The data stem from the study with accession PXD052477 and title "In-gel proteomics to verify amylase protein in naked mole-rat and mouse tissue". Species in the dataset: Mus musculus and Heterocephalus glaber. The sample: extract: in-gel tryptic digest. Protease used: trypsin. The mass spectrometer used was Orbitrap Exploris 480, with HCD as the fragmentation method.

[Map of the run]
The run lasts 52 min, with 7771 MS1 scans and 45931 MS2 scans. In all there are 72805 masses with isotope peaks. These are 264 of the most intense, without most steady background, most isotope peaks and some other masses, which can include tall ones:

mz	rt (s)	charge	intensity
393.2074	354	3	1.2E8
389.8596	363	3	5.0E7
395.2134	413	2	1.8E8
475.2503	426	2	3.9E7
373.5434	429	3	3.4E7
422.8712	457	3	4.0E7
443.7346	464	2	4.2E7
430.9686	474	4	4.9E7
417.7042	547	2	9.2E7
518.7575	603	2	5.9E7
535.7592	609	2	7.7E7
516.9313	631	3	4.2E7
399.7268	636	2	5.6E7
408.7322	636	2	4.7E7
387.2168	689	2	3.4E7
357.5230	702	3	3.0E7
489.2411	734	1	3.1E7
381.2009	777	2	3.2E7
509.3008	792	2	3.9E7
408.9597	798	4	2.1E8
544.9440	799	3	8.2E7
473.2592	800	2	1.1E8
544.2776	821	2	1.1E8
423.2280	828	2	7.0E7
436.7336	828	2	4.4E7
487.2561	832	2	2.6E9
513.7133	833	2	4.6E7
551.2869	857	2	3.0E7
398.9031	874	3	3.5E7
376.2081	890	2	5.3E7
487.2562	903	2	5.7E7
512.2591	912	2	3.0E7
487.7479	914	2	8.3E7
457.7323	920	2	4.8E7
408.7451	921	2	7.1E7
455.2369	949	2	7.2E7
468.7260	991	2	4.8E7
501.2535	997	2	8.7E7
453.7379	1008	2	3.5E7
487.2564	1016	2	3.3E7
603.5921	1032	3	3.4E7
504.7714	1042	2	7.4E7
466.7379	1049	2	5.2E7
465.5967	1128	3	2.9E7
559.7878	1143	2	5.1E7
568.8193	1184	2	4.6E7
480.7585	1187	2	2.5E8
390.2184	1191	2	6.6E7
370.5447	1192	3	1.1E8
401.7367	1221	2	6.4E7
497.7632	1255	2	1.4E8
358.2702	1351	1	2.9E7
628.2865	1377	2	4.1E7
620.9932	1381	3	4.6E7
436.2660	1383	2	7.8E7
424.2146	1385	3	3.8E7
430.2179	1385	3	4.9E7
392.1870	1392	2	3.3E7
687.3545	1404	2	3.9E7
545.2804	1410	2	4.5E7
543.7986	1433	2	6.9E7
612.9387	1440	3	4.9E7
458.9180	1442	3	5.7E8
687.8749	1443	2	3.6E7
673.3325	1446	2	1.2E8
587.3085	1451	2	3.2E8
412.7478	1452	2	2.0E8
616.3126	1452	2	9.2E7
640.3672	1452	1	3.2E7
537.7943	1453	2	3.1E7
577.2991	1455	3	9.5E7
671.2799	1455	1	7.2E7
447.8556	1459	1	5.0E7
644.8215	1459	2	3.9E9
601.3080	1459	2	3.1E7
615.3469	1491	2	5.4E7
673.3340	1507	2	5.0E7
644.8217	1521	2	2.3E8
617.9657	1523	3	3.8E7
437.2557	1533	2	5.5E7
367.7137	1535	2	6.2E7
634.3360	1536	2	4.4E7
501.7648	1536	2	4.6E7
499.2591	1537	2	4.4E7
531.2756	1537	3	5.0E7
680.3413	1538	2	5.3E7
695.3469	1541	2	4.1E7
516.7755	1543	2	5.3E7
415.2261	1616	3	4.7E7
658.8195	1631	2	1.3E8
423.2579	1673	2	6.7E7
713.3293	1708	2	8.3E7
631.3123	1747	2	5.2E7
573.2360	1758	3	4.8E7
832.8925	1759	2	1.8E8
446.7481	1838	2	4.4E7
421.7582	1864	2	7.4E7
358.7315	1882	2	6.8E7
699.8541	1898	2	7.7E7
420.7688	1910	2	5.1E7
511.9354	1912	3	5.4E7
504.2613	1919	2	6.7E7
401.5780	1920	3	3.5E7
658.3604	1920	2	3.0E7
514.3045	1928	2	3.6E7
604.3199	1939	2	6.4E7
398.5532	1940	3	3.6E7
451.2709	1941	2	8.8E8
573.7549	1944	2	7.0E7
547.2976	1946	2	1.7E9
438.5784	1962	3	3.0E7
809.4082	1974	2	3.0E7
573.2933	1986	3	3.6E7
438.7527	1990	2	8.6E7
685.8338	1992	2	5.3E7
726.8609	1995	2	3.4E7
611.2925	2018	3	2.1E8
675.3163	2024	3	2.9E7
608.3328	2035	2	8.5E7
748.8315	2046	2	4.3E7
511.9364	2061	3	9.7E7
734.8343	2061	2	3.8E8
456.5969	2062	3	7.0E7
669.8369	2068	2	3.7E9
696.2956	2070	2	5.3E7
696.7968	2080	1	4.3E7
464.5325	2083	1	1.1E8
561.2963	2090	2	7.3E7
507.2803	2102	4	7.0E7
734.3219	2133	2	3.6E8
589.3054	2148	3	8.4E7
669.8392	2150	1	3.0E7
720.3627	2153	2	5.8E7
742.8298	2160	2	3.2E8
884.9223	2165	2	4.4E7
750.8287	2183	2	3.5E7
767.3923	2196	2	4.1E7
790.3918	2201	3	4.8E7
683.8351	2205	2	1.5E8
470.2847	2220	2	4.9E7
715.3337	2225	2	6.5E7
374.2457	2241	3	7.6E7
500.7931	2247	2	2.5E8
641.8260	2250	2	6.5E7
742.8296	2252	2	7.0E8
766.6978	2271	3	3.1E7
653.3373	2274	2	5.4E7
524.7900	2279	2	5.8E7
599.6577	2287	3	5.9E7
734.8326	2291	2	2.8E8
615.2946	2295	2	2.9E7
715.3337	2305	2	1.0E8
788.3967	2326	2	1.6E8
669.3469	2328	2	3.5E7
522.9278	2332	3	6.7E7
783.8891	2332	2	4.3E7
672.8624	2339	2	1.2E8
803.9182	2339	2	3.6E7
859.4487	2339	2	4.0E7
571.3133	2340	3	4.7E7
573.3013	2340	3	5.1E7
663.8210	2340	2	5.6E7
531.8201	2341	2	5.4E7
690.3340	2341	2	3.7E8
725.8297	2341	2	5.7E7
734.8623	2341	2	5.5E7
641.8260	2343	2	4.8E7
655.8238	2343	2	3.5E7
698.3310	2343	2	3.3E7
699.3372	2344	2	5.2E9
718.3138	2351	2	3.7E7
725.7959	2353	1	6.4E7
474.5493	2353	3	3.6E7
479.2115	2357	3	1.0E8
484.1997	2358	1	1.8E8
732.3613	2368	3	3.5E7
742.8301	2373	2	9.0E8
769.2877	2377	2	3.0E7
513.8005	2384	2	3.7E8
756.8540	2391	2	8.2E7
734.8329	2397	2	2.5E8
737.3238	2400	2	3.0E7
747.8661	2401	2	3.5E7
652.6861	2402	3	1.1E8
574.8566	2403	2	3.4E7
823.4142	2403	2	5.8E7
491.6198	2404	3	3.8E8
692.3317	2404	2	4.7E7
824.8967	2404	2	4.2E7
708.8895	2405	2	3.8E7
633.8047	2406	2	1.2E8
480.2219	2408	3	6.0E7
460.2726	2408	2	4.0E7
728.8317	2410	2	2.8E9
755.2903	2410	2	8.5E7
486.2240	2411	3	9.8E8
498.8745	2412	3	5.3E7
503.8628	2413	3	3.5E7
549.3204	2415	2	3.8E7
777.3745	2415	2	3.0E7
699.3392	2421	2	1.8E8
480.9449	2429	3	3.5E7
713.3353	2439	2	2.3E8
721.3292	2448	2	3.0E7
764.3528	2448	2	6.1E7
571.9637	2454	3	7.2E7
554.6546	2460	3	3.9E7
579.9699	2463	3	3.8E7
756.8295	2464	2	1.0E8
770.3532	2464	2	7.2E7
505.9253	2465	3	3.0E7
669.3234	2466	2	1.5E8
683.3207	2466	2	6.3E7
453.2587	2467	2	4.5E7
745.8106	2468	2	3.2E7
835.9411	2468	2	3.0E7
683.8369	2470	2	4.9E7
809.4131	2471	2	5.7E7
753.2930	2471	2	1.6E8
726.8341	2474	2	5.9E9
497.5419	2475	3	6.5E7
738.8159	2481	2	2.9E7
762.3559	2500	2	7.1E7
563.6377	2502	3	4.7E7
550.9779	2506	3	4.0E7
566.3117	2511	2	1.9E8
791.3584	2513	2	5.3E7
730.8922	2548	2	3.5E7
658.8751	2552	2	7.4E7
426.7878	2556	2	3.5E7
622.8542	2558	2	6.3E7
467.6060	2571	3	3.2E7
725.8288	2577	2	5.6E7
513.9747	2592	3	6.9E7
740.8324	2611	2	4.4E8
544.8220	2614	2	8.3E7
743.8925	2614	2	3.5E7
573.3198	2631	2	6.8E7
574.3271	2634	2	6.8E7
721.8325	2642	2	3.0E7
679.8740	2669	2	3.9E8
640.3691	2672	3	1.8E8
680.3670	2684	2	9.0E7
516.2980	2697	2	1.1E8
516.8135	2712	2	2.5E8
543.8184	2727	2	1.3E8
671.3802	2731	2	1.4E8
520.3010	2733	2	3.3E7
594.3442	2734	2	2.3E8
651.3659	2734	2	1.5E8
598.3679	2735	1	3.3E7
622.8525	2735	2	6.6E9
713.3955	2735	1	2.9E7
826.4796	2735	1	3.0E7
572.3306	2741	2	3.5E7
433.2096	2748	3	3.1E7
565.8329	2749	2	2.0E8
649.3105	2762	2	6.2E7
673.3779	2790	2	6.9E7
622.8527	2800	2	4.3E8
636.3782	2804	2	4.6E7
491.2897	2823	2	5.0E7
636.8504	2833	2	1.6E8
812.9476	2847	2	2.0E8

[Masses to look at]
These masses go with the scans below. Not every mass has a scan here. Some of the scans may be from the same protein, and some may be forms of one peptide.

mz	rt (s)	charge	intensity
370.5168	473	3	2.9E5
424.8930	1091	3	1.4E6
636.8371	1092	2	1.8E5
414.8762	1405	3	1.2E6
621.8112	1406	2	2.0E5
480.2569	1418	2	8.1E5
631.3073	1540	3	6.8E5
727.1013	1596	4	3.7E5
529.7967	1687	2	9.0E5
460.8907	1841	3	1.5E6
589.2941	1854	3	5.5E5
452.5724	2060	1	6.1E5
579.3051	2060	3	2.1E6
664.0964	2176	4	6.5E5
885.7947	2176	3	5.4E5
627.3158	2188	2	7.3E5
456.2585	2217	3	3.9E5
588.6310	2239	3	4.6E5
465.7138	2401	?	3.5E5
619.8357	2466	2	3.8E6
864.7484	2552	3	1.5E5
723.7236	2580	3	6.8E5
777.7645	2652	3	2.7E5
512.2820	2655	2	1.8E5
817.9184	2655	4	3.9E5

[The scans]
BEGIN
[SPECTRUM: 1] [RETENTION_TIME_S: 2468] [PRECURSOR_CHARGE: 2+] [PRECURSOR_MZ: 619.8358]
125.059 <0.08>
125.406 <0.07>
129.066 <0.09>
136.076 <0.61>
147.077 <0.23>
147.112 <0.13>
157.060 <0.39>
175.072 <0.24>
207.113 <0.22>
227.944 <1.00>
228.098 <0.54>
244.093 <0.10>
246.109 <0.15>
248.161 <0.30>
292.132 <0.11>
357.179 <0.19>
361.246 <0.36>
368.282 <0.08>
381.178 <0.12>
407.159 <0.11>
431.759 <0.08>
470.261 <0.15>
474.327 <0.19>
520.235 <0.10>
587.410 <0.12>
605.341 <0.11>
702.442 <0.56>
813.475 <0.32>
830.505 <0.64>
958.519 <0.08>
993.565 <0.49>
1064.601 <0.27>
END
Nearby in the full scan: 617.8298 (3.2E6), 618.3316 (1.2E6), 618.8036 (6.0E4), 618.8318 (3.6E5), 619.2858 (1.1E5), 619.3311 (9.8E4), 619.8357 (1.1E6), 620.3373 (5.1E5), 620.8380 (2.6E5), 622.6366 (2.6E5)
Peaks accounted for:
147.112 → y1
248.161 → y2
361.246 → y3
474.327 → y4
587.410 → y5
702.442 → y6
830.505 → y7
993.565 → y8
1064.601 → y9
175.072 → b2
246.109 → b3
813.475 → y7-17
157.060 → b2-18
228.098 → b3-18
147.077 → a2
244.093 → internal QD
292.132 → internal YQ
357.179 → internal QDL
407.159 → internal YQD
470.261 → internal QDLL
136.076 → Imm-Y
Suggested sequence: SSAYQDLLLTK
ID confidence: 0.99

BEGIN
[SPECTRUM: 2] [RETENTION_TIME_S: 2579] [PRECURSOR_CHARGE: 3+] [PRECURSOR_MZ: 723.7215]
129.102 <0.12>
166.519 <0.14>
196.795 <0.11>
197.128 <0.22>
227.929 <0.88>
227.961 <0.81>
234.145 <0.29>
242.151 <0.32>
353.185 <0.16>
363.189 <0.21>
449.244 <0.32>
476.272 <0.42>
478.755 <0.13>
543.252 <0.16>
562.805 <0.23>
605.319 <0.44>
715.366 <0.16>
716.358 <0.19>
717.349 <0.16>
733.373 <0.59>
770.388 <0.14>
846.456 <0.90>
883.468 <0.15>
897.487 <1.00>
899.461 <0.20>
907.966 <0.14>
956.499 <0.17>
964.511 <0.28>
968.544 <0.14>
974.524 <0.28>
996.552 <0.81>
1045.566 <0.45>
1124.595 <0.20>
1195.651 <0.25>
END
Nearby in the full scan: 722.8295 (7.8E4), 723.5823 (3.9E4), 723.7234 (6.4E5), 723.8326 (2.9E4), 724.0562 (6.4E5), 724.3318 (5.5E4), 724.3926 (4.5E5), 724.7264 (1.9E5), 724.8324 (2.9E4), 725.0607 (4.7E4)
Peaks accounted for:
234.145 → y2
363.189 → y3
476.272 → y4
605.319 → y5
733.373 → y6
846.456 → y7
974.524 → y8
1045.566 → y9
907.966 → y15^2
964.511 → y16^2
242.151 → b3
897.487 → b8
449.244 → b8^2
996.552 → b9
1124.595 → b10
562.805 → b10^2
1195.651 → b11
129.102 → y1-18
715.366 → y6-18
716.358 → y6-17
956.499 → y8-18
478.755 → y8-18^2
899.461 → y15-17^2
543.252 → internal QREE
Suggested sequence: AGLLQREEVQAQLQELESK
ID confidence: 0.99

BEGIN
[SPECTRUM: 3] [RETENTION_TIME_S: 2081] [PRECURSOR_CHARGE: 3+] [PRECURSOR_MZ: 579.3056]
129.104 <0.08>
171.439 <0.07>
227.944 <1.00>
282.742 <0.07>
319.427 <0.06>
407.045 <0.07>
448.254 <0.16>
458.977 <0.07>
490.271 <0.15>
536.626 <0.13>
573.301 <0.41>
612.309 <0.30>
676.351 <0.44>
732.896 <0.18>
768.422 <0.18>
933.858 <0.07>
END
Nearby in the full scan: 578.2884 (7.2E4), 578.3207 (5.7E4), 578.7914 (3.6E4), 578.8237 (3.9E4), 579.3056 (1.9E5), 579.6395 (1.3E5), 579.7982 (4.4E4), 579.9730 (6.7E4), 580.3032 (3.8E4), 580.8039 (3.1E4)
Peaks accounted for:
448.254 → y4
490.271 → y8^2
612.309 → y10^2
676.351 → y11^2
732.896 → y12^2
768.422 → y13^2
573.301 → p-18^3
Suggested sequence: EAALKEDFLRDTATR
ID confidence: 0.90

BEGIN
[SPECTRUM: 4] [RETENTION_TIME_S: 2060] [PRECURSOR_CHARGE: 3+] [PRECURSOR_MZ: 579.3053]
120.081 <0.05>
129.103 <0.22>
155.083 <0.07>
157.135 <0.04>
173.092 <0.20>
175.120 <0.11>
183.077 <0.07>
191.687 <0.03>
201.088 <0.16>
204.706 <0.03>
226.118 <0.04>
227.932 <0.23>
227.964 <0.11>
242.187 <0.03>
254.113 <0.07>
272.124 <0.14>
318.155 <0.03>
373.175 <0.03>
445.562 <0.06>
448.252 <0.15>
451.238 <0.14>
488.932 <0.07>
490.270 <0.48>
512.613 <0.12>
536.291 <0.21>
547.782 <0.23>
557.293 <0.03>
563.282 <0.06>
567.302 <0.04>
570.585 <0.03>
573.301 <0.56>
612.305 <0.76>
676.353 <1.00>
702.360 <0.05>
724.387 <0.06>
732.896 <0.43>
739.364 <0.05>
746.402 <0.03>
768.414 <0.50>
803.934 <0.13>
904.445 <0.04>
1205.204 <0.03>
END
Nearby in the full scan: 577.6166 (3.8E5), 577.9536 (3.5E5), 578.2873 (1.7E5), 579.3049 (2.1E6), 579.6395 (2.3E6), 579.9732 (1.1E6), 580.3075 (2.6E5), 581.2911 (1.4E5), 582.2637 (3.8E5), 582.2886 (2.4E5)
Same precursor as scan 3 and at about the same time. The peaks in common include that scan's y4, y8^2, y10^2, y11^2, y12^2 and y13^2.
Peaks accounted for:
175.120 → y1
448.252 → y4
563.282 → y5
490.270 → y8^2
547.782 → y9^2
612.305 → y10^2
676.353 → y11^2
732.896 → y12^2
488.932 → y12^3
768.414 → y13^2
512.613 → y13^3
803.934 → y14^2
536.291 → y14^3
201.088 → b2
272.124 → b3
904.445 → b8
702.360 → y6-17
724.387 → y12-17^2
183.077 → b2-18
254.113 → b3-18
739.364 → b7-18
173.092 → a2
573.301 → p-18^3
242.187 → internal LK
373.175 → internal KED
120.081 → Imm-F
Suggested sequence: EAALKEDFLRDTATR
ID confidence: 0.99

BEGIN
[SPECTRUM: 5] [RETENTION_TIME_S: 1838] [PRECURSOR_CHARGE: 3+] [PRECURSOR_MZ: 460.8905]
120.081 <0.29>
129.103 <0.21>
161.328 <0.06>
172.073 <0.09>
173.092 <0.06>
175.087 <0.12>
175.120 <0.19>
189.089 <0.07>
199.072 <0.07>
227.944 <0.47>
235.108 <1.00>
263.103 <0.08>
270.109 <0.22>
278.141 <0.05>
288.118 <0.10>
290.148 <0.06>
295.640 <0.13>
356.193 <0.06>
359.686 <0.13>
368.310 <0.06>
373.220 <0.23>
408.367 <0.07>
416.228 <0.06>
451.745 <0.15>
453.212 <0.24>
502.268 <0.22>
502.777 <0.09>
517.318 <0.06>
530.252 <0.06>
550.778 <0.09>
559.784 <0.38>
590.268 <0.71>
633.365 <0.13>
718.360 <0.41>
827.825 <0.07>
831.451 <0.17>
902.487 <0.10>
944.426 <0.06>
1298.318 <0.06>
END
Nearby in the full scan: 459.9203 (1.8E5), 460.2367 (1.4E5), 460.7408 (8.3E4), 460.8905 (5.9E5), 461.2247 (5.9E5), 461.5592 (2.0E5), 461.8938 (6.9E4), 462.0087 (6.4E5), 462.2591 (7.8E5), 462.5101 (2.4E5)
Peaks accounted for:
175.120 → y1
290.148 → y2
453.212 → y3
590.268 → y4
295.640 → y4^2
718.360 → y5
359.686 → y5^2
831.451 → y6
416.228 → y6^2
902.487 → y7
451.745 → y7^2
502.268 → y8^2
559.784 → y9^2
263.103 → b2
550.778 → y9-18^2
235.108 → a2
173.092 → internal TA
270.109 → internal DTA-18
288.118 → internal DTA
120.081 → Imm-F
Suggested sequence: DFDTALKHYDR
ID confidence: 0.99

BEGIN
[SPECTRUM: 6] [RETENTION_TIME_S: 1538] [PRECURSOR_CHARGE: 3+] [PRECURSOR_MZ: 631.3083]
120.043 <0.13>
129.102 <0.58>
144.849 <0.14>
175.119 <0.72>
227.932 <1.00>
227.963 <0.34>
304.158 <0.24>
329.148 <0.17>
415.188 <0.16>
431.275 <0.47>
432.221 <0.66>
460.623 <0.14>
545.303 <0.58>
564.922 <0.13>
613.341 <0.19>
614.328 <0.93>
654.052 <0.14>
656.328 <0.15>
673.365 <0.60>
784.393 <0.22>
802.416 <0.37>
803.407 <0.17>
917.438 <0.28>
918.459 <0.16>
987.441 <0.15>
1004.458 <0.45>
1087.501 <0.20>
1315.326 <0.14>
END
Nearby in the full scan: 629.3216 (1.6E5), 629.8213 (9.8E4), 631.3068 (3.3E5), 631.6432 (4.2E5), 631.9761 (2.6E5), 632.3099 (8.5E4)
Peaks accounted for:
175.119 → y1
304.158 → y2
432.221 → y3
545.303 → y4
673.365 → y5
802.416 → y6
917.438 → y7
1004.458 → y8
415.188 → y3-17
656.328 → y5-17
784.393 → y6-18
987.441 → y8-17
1087.501 → y9-64
Suggested sequence: LKEELQM[Oxidation]SDEQLQER
ID confidence: 0.98

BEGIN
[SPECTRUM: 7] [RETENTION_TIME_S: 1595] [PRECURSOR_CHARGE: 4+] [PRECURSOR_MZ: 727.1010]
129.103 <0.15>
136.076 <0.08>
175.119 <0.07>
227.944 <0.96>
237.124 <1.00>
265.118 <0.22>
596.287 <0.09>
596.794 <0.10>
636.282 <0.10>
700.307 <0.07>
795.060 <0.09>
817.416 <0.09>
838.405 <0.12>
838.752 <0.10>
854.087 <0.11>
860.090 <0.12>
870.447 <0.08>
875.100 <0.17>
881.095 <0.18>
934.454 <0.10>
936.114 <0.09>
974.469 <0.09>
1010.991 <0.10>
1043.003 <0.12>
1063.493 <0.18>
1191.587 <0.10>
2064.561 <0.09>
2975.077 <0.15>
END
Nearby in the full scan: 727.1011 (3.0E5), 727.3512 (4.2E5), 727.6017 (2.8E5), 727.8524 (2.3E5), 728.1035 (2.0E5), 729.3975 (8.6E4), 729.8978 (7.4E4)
Peaks accounted for:
175.119 → y1
636.282 → y5
934.454 → y8
1063.493 → y9
1191.587 → y10
596.287 → y10^2
817.416 → y14^2
974.469 → y17^2
1043.003 → y18^2
795.060 → y21^3
881.095 → y23^3
265.118 → b2
870.447 → y8-64
237.124 → a2
136.076 → Imm-Y
596.794 → y10^2 isotope
Suggested sequence: TYEEGLKHEANNSQLKEGLQNM[Oxidation]EAR
ID confidence: 0.90

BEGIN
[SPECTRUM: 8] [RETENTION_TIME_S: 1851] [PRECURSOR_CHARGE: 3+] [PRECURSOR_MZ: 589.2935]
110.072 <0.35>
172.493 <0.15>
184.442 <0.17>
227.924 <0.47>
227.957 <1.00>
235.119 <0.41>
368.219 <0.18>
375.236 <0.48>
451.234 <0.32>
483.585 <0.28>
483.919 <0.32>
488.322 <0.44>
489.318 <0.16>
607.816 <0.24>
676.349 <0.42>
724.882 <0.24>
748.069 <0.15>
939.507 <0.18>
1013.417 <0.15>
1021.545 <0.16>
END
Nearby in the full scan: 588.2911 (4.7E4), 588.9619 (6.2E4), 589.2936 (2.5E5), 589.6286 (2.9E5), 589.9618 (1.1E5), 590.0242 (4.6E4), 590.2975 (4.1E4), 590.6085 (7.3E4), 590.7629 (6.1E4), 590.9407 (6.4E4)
Peaks accounted for:
375.236 → y3
488.322 → y4
939.507 → y8
607.816 → y10^2
676.349 → y11^2
724.882 → y12^2
483.585 → y12^3
368.219 → y6-18^2
235.119 → internal PH
110.072 → Imm-H
483.919 → y12^3 isotope
Suggested sequence: DTTPHFQGEQHILSR
ID confidence: 0.99

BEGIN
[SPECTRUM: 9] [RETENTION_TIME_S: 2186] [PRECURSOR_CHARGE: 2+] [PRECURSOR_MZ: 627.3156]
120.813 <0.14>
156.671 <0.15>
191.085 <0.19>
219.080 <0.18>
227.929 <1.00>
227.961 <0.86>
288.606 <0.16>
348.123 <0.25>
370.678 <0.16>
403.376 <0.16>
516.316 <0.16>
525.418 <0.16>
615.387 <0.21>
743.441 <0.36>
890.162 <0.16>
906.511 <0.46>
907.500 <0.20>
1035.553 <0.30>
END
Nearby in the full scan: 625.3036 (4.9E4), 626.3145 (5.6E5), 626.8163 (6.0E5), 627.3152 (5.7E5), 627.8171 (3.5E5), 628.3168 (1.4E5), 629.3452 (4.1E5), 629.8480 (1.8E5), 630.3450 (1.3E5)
Peaks accounted for:
516.316 → y4
615.387 → y5
743.441 → y6
906.511 → y7
1035.553 → y8
219.080 → b2
348.123 → b3
191.085 → a2
Suggested sequence: M[Oxidation]AEYQVVELR
ID confidence: 0.99

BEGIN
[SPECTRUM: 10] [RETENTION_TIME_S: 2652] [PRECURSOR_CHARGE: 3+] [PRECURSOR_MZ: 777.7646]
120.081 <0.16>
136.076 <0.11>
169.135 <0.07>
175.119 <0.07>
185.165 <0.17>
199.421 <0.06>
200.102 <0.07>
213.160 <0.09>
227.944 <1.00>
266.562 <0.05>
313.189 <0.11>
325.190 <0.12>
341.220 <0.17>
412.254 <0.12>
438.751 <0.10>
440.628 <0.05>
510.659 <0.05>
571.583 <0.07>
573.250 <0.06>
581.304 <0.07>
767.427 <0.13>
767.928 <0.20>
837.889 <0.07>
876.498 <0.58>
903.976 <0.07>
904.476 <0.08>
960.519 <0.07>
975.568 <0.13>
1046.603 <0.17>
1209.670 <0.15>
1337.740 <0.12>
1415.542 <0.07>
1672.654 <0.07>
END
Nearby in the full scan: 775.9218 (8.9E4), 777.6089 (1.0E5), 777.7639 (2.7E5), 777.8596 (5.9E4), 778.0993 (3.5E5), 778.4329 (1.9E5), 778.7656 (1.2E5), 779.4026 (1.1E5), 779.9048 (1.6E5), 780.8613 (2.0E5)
Peaks accounted for:
175.119 → y1
581.304 → y4
876.498 → y7
438.751 → y7^2
975.568 → y8
1046.603 → y9
1209.670 → y10
767.427 → y13^2
903.976 → y16^2
960.519 → y17^2
213.160 → b2
341.220 → b3
412.254 → b4
185.165 → a2
200.102 → internal QA
313.189 → internal LQA
325.190 → internal PVQ
136.076 → Imm-Y
767.928 → y13^2 isotope
904.476 → y16^2 isotope
Suggested sequence: VLQALGSEPVQYAVPVVKYDR
ID confidence: 0.99

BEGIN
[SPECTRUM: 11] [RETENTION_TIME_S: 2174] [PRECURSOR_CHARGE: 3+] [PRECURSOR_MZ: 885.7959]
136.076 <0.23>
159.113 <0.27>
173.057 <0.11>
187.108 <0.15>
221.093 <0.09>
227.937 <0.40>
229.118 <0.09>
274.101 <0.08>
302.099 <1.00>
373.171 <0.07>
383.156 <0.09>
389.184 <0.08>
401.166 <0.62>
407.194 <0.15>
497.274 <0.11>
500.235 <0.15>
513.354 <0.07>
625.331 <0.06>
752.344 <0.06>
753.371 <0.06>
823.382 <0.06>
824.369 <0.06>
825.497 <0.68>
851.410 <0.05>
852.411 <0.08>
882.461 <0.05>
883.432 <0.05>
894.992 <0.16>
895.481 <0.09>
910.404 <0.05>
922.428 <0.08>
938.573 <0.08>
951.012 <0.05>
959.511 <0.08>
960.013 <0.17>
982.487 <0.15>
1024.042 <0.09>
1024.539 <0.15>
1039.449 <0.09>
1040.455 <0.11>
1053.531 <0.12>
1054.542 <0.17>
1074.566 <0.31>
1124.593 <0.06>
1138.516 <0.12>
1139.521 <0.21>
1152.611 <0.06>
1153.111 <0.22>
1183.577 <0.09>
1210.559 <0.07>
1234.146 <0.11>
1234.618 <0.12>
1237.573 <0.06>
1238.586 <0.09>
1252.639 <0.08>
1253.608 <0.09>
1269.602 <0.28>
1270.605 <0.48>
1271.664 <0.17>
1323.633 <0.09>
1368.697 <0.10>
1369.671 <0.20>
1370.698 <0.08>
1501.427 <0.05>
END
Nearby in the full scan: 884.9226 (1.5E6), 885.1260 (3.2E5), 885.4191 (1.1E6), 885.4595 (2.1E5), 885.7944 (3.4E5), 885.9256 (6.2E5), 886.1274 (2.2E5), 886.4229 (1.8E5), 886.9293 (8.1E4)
Peaks accounted for:
513.354 → y4
825.497 → y7
938.573 → y8
894.992 → y16^2
959.511 → y17^2
1024.042 → y18^2
1074.566 → y19^2
1152.611 → y21^2
1234.146 → y22^2
187.108 → b2
407.194 → b4
951.012 → y17-17^2
389.184 → b4-18
159.113 → a2
136.076 → Imm-Y
960.013 → y17^2 isotope
1024.539 → y18^2 isotope
1153.111 → y21^2 isotope
Suggested sequence: SVYGVTEESQSQSPVHIPSQPIRK via the M+2 peak
ID confidence: 0.90

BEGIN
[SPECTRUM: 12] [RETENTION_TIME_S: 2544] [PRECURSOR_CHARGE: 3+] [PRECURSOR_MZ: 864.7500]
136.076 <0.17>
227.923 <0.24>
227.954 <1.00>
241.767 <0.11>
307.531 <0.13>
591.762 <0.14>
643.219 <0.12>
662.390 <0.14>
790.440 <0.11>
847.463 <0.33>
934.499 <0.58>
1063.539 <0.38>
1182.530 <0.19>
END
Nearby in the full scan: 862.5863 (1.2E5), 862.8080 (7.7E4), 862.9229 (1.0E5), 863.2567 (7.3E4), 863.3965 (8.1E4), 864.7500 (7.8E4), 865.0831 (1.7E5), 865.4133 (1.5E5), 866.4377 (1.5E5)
Peaks accounted for:
662.390 → y6
790.440 → y8
847.463 → y9
934.499 → y10
1063.539 → y11
1182.530 → b10
591.762 → b10^2
136.076 → Imm-Y
Suggested sequence: YSEDRIGM[Oxidation]VDYALESGGASVISTR
ID confidence: 0.90

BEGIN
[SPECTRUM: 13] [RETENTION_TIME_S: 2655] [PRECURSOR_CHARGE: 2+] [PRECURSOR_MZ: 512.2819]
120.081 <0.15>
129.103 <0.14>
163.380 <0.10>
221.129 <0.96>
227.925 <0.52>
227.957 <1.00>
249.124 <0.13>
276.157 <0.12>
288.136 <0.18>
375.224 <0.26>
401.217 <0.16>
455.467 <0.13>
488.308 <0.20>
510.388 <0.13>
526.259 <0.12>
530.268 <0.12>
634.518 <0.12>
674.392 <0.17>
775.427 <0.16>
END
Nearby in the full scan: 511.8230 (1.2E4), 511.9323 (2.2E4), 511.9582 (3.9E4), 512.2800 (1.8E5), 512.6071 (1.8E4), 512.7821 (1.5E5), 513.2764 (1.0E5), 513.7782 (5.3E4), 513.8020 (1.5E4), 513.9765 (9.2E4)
Peaks accounted for:
276.157 → y2
375.224 → y3
488.308 → y4
674.392 → y5
775.427 → y6
249.124 → b2
129.103 → y1-18
221.129 → a2
288.136 → internal TW
401.217 → internal TWL
120.081 → Imm-F
Suggested sequence: TFTWLVEK
ID confidence: 0.99

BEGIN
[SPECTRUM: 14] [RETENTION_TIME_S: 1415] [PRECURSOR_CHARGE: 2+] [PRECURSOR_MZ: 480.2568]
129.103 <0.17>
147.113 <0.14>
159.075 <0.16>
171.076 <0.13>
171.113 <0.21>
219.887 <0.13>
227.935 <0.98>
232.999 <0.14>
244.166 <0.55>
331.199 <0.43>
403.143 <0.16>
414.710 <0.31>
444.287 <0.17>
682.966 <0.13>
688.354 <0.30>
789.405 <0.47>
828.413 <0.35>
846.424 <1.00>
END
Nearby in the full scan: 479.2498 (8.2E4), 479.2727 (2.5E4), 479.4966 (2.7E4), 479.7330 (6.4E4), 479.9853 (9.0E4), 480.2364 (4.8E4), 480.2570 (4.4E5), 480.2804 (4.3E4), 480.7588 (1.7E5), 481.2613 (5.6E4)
Peaks accounted for:
147.113 → y1
244.166 → y2
331.199 → y3
444.287 → y4
688.354 → y6
789.405 → y7
846.424 → y8
171.113 → b2
129.103 → y1-18
828.413 → y8-18
414.710 → y8-18^2
Suggested sequence: LGTDEISPK
ID confidence: 0.99

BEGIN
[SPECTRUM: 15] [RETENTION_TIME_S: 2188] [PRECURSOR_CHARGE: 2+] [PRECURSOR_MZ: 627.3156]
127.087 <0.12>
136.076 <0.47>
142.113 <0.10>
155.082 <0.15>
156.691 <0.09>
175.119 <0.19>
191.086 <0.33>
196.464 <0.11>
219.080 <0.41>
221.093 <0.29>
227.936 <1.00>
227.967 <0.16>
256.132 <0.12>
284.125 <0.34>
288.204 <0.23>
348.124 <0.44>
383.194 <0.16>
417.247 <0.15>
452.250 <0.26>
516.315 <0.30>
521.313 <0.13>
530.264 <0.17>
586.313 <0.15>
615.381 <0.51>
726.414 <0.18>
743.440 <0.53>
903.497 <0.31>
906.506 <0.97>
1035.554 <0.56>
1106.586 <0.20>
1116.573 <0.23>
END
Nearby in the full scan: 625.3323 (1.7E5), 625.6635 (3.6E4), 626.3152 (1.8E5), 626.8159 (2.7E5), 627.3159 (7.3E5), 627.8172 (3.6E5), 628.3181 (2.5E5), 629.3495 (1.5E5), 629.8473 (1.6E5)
Same precursor as scan 9 and at about the same time. The peaks in common include that scan's b2, b3, y4, y5, y6, y7 and y8.
Peaks accounted for:
175.119 → y1
288.204 → y2
417.247 → y3
516.315 → y4
615.381 → y5
743.440 → y6
906.506 → y7
1035.554 → y8
1106.586 → y9
219.080 → b2
348.124 → b3
726.414 → y6-17
155.082 → b2-64
284.125 → b3-64
191.086 → a2
136.076 → Imm-Y
Suggested sequence: M[Oxidation]AEYQVVELR
ID confidence: 0.99

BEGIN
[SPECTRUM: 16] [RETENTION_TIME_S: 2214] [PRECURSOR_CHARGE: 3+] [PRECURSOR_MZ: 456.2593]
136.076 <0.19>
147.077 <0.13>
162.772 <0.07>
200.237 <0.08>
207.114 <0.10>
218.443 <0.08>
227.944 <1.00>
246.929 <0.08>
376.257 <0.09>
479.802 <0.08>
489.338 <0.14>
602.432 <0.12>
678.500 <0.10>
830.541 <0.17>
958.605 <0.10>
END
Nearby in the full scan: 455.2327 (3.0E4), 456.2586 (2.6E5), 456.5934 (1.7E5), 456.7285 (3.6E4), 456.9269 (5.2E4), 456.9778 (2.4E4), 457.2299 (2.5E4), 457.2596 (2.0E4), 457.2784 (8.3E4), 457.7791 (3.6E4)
Relative to scan 1, the neutral mass is about 128.10 Da heavier. Shifted by that mass: scan 1's y2 to 376.257 (y3 here), y3 to 489.338 (y4 here), y4 to 602.432 (y5 here), y6 to 830.541 (y7 here), y7 to 958.605 (y8 here).
Peaks accounted for:
376.257 → y3
489.338 → y4
602.432 → y5
830.541 → y7
958.605 → y8
479.802 → y8^2
147.077 → a2
136.076 → Imm-Y
Suggested sequence: SSAYQDLLLTKK
ID confidence: 0.90

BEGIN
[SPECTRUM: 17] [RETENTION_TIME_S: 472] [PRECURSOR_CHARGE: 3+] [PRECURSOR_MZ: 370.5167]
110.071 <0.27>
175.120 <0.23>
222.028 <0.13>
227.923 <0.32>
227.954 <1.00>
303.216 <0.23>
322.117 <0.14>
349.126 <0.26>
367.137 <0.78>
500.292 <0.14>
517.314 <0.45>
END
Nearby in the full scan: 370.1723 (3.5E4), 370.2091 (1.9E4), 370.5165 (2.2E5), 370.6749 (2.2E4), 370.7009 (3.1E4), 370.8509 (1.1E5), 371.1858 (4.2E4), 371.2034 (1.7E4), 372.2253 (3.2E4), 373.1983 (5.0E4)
Peaks accounted for:
175.120 → y1
303.216 → y2
517.314 → y4
367.137 → b3
500.292 → y4-17
349.126 → b3-18
110.071 → Imm-H
Suggested sequence: HDNPEDVKR
ID confidence: 0.85

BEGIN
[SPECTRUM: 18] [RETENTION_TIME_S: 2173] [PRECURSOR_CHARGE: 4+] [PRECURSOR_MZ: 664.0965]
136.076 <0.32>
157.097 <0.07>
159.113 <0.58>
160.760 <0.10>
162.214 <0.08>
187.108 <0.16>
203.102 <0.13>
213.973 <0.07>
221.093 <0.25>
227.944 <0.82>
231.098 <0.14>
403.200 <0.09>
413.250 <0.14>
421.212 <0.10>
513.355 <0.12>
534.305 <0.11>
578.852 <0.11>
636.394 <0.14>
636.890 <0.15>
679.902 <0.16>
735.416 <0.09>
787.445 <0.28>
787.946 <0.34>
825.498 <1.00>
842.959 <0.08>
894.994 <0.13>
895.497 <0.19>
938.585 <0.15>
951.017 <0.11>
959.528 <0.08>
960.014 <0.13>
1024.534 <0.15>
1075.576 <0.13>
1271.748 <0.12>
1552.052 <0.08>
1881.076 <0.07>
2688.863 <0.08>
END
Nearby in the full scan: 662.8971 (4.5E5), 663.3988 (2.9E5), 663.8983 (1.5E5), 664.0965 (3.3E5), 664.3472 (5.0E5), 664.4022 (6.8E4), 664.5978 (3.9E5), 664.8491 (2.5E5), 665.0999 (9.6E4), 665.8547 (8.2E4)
Peaks accounted for:
513.355 → y4
825.498 → y7
413.250 → y7^2
938.585 → y8
1271.748 → y11
636.394 → y11^2
679.902 → y12^2
787.445 → y14^2
894.994 → y16^2
959.528 → y17^2
187.108 → b2
578.852 → y10-18^2
735.416 → y13-17^2
842.959 → y15-17^2
159.113 → a2
157.097 → internal GV
203.102 → internal TE-28
221.093 → internal YG
231.098 → internal TE
421.212 → internal YGVT
136.076 → Imm-Y
787.946 → y14^2 isotope
895.497 → y16^2 isotope
Suggested sequence: SVYGVTEESQSQSPVHIPSQPIRK
ID confidence: 0.90

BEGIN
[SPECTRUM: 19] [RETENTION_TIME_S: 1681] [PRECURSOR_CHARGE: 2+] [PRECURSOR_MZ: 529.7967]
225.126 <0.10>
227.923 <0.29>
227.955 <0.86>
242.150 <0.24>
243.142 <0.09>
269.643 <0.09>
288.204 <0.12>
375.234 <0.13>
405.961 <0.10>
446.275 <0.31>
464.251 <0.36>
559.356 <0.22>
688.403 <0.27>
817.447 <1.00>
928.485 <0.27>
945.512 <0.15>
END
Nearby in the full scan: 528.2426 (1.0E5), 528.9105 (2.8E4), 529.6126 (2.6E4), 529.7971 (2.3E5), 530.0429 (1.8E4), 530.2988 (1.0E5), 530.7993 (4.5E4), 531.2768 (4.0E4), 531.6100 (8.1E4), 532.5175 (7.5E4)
Peaks accounted for:
375.234 → y3
446.275 → y4
559.356 → y5
688.403 → y6
817.447 → y7
945.512 → y8
242.150 → b2
928.485 → y8-17
464.251 → y8-18^2
225.126 → b2-17
Suggested sequence: IQEELATVR
ID confidence: 0.99

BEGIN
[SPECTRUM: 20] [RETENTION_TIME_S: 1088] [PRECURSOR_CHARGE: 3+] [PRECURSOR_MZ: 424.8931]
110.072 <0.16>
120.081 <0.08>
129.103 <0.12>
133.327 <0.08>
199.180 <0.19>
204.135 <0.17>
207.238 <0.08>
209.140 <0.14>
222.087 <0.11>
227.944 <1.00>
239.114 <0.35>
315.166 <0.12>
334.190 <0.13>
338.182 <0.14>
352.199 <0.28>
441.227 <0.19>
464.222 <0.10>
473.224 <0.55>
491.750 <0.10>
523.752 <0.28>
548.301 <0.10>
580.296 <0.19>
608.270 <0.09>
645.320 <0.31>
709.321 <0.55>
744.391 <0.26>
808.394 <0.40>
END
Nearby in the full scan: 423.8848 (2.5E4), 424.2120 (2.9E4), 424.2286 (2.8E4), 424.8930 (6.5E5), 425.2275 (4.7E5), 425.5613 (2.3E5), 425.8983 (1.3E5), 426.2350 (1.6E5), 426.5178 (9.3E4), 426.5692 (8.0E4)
Peaks accounted for:
204.135 → y2
608.270 → y5
709.321 → y6
808.394 → y7
473.224 → y8^2
523.752 → y9^2
580.296 → y10^2
129.103 → y1-18
315.166 → y3-17
645.320 → y6-64
744.391 → y7-64
441.227 → y8-64^2
464.222 → y8-18^2
491.750 → y9-64^2
199.180 → a2
239.114 → internal TH
334.190 → internal LTH-18
338.182 → internal THV
352.199 → internal LTH
110.072 → Imm-H
Suggested sequence: ILTHVTEM[Oxidation]QGK
ID confidence: 0.99

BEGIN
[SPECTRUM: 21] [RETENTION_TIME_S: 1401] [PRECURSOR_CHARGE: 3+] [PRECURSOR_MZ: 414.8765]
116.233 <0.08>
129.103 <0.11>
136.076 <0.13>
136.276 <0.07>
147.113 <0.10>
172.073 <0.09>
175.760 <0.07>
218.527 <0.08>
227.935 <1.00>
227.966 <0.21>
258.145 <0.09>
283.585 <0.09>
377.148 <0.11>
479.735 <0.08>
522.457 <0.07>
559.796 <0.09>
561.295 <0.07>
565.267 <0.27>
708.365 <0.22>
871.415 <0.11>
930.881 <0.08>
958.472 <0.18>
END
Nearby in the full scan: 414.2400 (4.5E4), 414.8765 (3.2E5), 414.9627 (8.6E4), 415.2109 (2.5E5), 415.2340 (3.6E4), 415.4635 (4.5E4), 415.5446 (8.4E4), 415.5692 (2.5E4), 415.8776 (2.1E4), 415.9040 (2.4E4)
Peaks accounted for:
147.113 → y1
561.295 → y4
708.365 → y5
871.415 → y6
958.472 → y7
479.735 → y7^2
565.267 → y9^2
129.103 → y1-18
258.145 → y2-18
136.076 → Imm-Y
Suggested sequence: IGNSYFREEK
ID confidence: 0.99

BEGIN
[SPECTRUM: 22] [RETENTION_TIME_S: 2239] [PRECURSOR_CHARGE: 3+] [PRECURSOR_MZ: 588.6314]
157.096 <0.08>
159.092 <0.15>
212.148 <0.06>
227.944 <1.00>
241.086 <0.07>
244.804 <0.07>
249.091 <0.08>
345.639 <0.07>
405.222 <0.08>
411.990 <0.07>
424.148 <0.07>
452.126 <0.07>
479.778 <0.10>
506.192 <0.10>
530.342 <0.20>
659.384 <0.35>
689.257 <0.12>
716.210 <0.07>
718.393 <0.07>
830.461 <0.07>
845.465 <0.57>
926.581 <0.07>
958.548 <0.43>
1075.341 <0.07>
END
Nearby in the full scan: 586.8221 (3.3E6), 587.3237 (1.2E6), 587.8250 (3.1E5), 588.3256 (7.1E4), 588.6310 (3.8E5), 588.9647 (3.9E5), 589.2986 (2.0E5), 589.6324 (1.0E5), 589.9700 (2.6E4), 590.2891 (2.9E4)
Peaks accounted for:
530.342 → y4
659.384 → y5
845.465 → y6
958.548 → y7
479.778 → y7^2
249.091 → b2
506.192 → b4
689.257 → b6-18
159.092 → Imm-W
Suggested sequence: M[Oxidation]TQENSVLWENIRK
ID confidence: 0.90

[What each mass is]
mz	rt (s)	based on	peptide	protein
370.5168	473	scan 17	HDNPEDVKR	Stip1
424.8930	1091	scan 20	ILTHVTEM[Oxidation]QGK	SUN2
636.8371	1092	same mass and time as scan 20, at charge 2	ILTHVTEM[Oxidation]QGK	SUN2
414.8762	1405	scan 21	IGNSYFREEK	Stip1
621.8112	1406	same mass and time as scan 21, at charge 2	IGNSYFREEK	Stip1
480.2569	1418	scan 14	LGTDEISPK	Myo1c
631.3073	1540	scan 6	LKEELQM[Oxidation]SDEQLQER	Vwa8
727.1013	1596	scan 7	TYEEGLKHEANNSQLKEGLQNM[Oxidation]EAR	Stip1
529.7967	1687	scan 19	IQEELATVR	SUN2
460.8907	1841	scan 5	DFDTALKHYDR	Stip1
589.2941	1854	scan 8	DTTPHFQGEQHILSR	SUN2
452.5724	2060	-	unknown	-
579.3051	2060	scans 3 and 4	EAALKEDFLRDTATR	SUN2
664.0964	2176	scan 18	SVYGVTEESQSQSPVHIPSQPIRK	Rgs6
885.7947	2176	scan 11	SVYGVTEESQSQSPVHIPSQPIRK via the M+2 peak	Rgs6
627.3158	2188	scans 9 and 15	M[Oxidation]AEYQVVELR	SUN2
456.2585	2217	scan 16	SSAYQDLLLTKK	Rgs6
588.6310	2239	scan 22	M[Oxidation]TQENSVLWENIRK	SUN2
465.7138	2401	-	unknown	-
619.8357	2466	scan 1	SSAYQDLLLTK	Rgs6
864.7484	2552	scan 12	YSEDRIGM[Oxidation]VDYALESGGASVISTR	SUN2
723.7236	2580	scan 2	AGLLQREEVQAQLQELESK	SUN2
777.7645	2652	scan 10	VLQALGSEPVQYAVPVVKYDR	Myo1c
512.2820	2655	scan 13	TFTWLVEK	Myo1c
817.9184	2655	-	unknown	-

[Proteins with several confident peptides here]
- Scans 1, 11, 16 and 18: 3 peptides of Regulator of G-protein signaling 6 isoform X1 (Rgs6, A0AAX6NUM5, Heterocephalus glaber). These scans cover residues 232-255 and 444-455 of its 553 residues.
- Scans 2, 3, 4, 8, 9, 12, 15, 19, 20 and 22: 8 peptides of SUN domain-containing protein 2 (SUN2, G5AYT8, Heterocephalus glaber). These scans cover residues 275-289, 350-373, 408-421, 489-518, 555-578 and 700-709 of its 733 residues.
- Scans 5, 7, 17 and 21: 4 peptides of Stress-induced-phosphoprotein 1 (Stip1, G5B6F6, Heterocephalus glaber). These scans cover residues 94-118, 240-250, 306-315 and 479-487 of its 543 residues.
- Scans 10, 13 and 14: 3 peptides of Unconventional myosin-Ic (Myo1c, G5BCW0, Heterocephalus glaber). These scans cover residues 389-396 and 901-930 of its 1063 residues.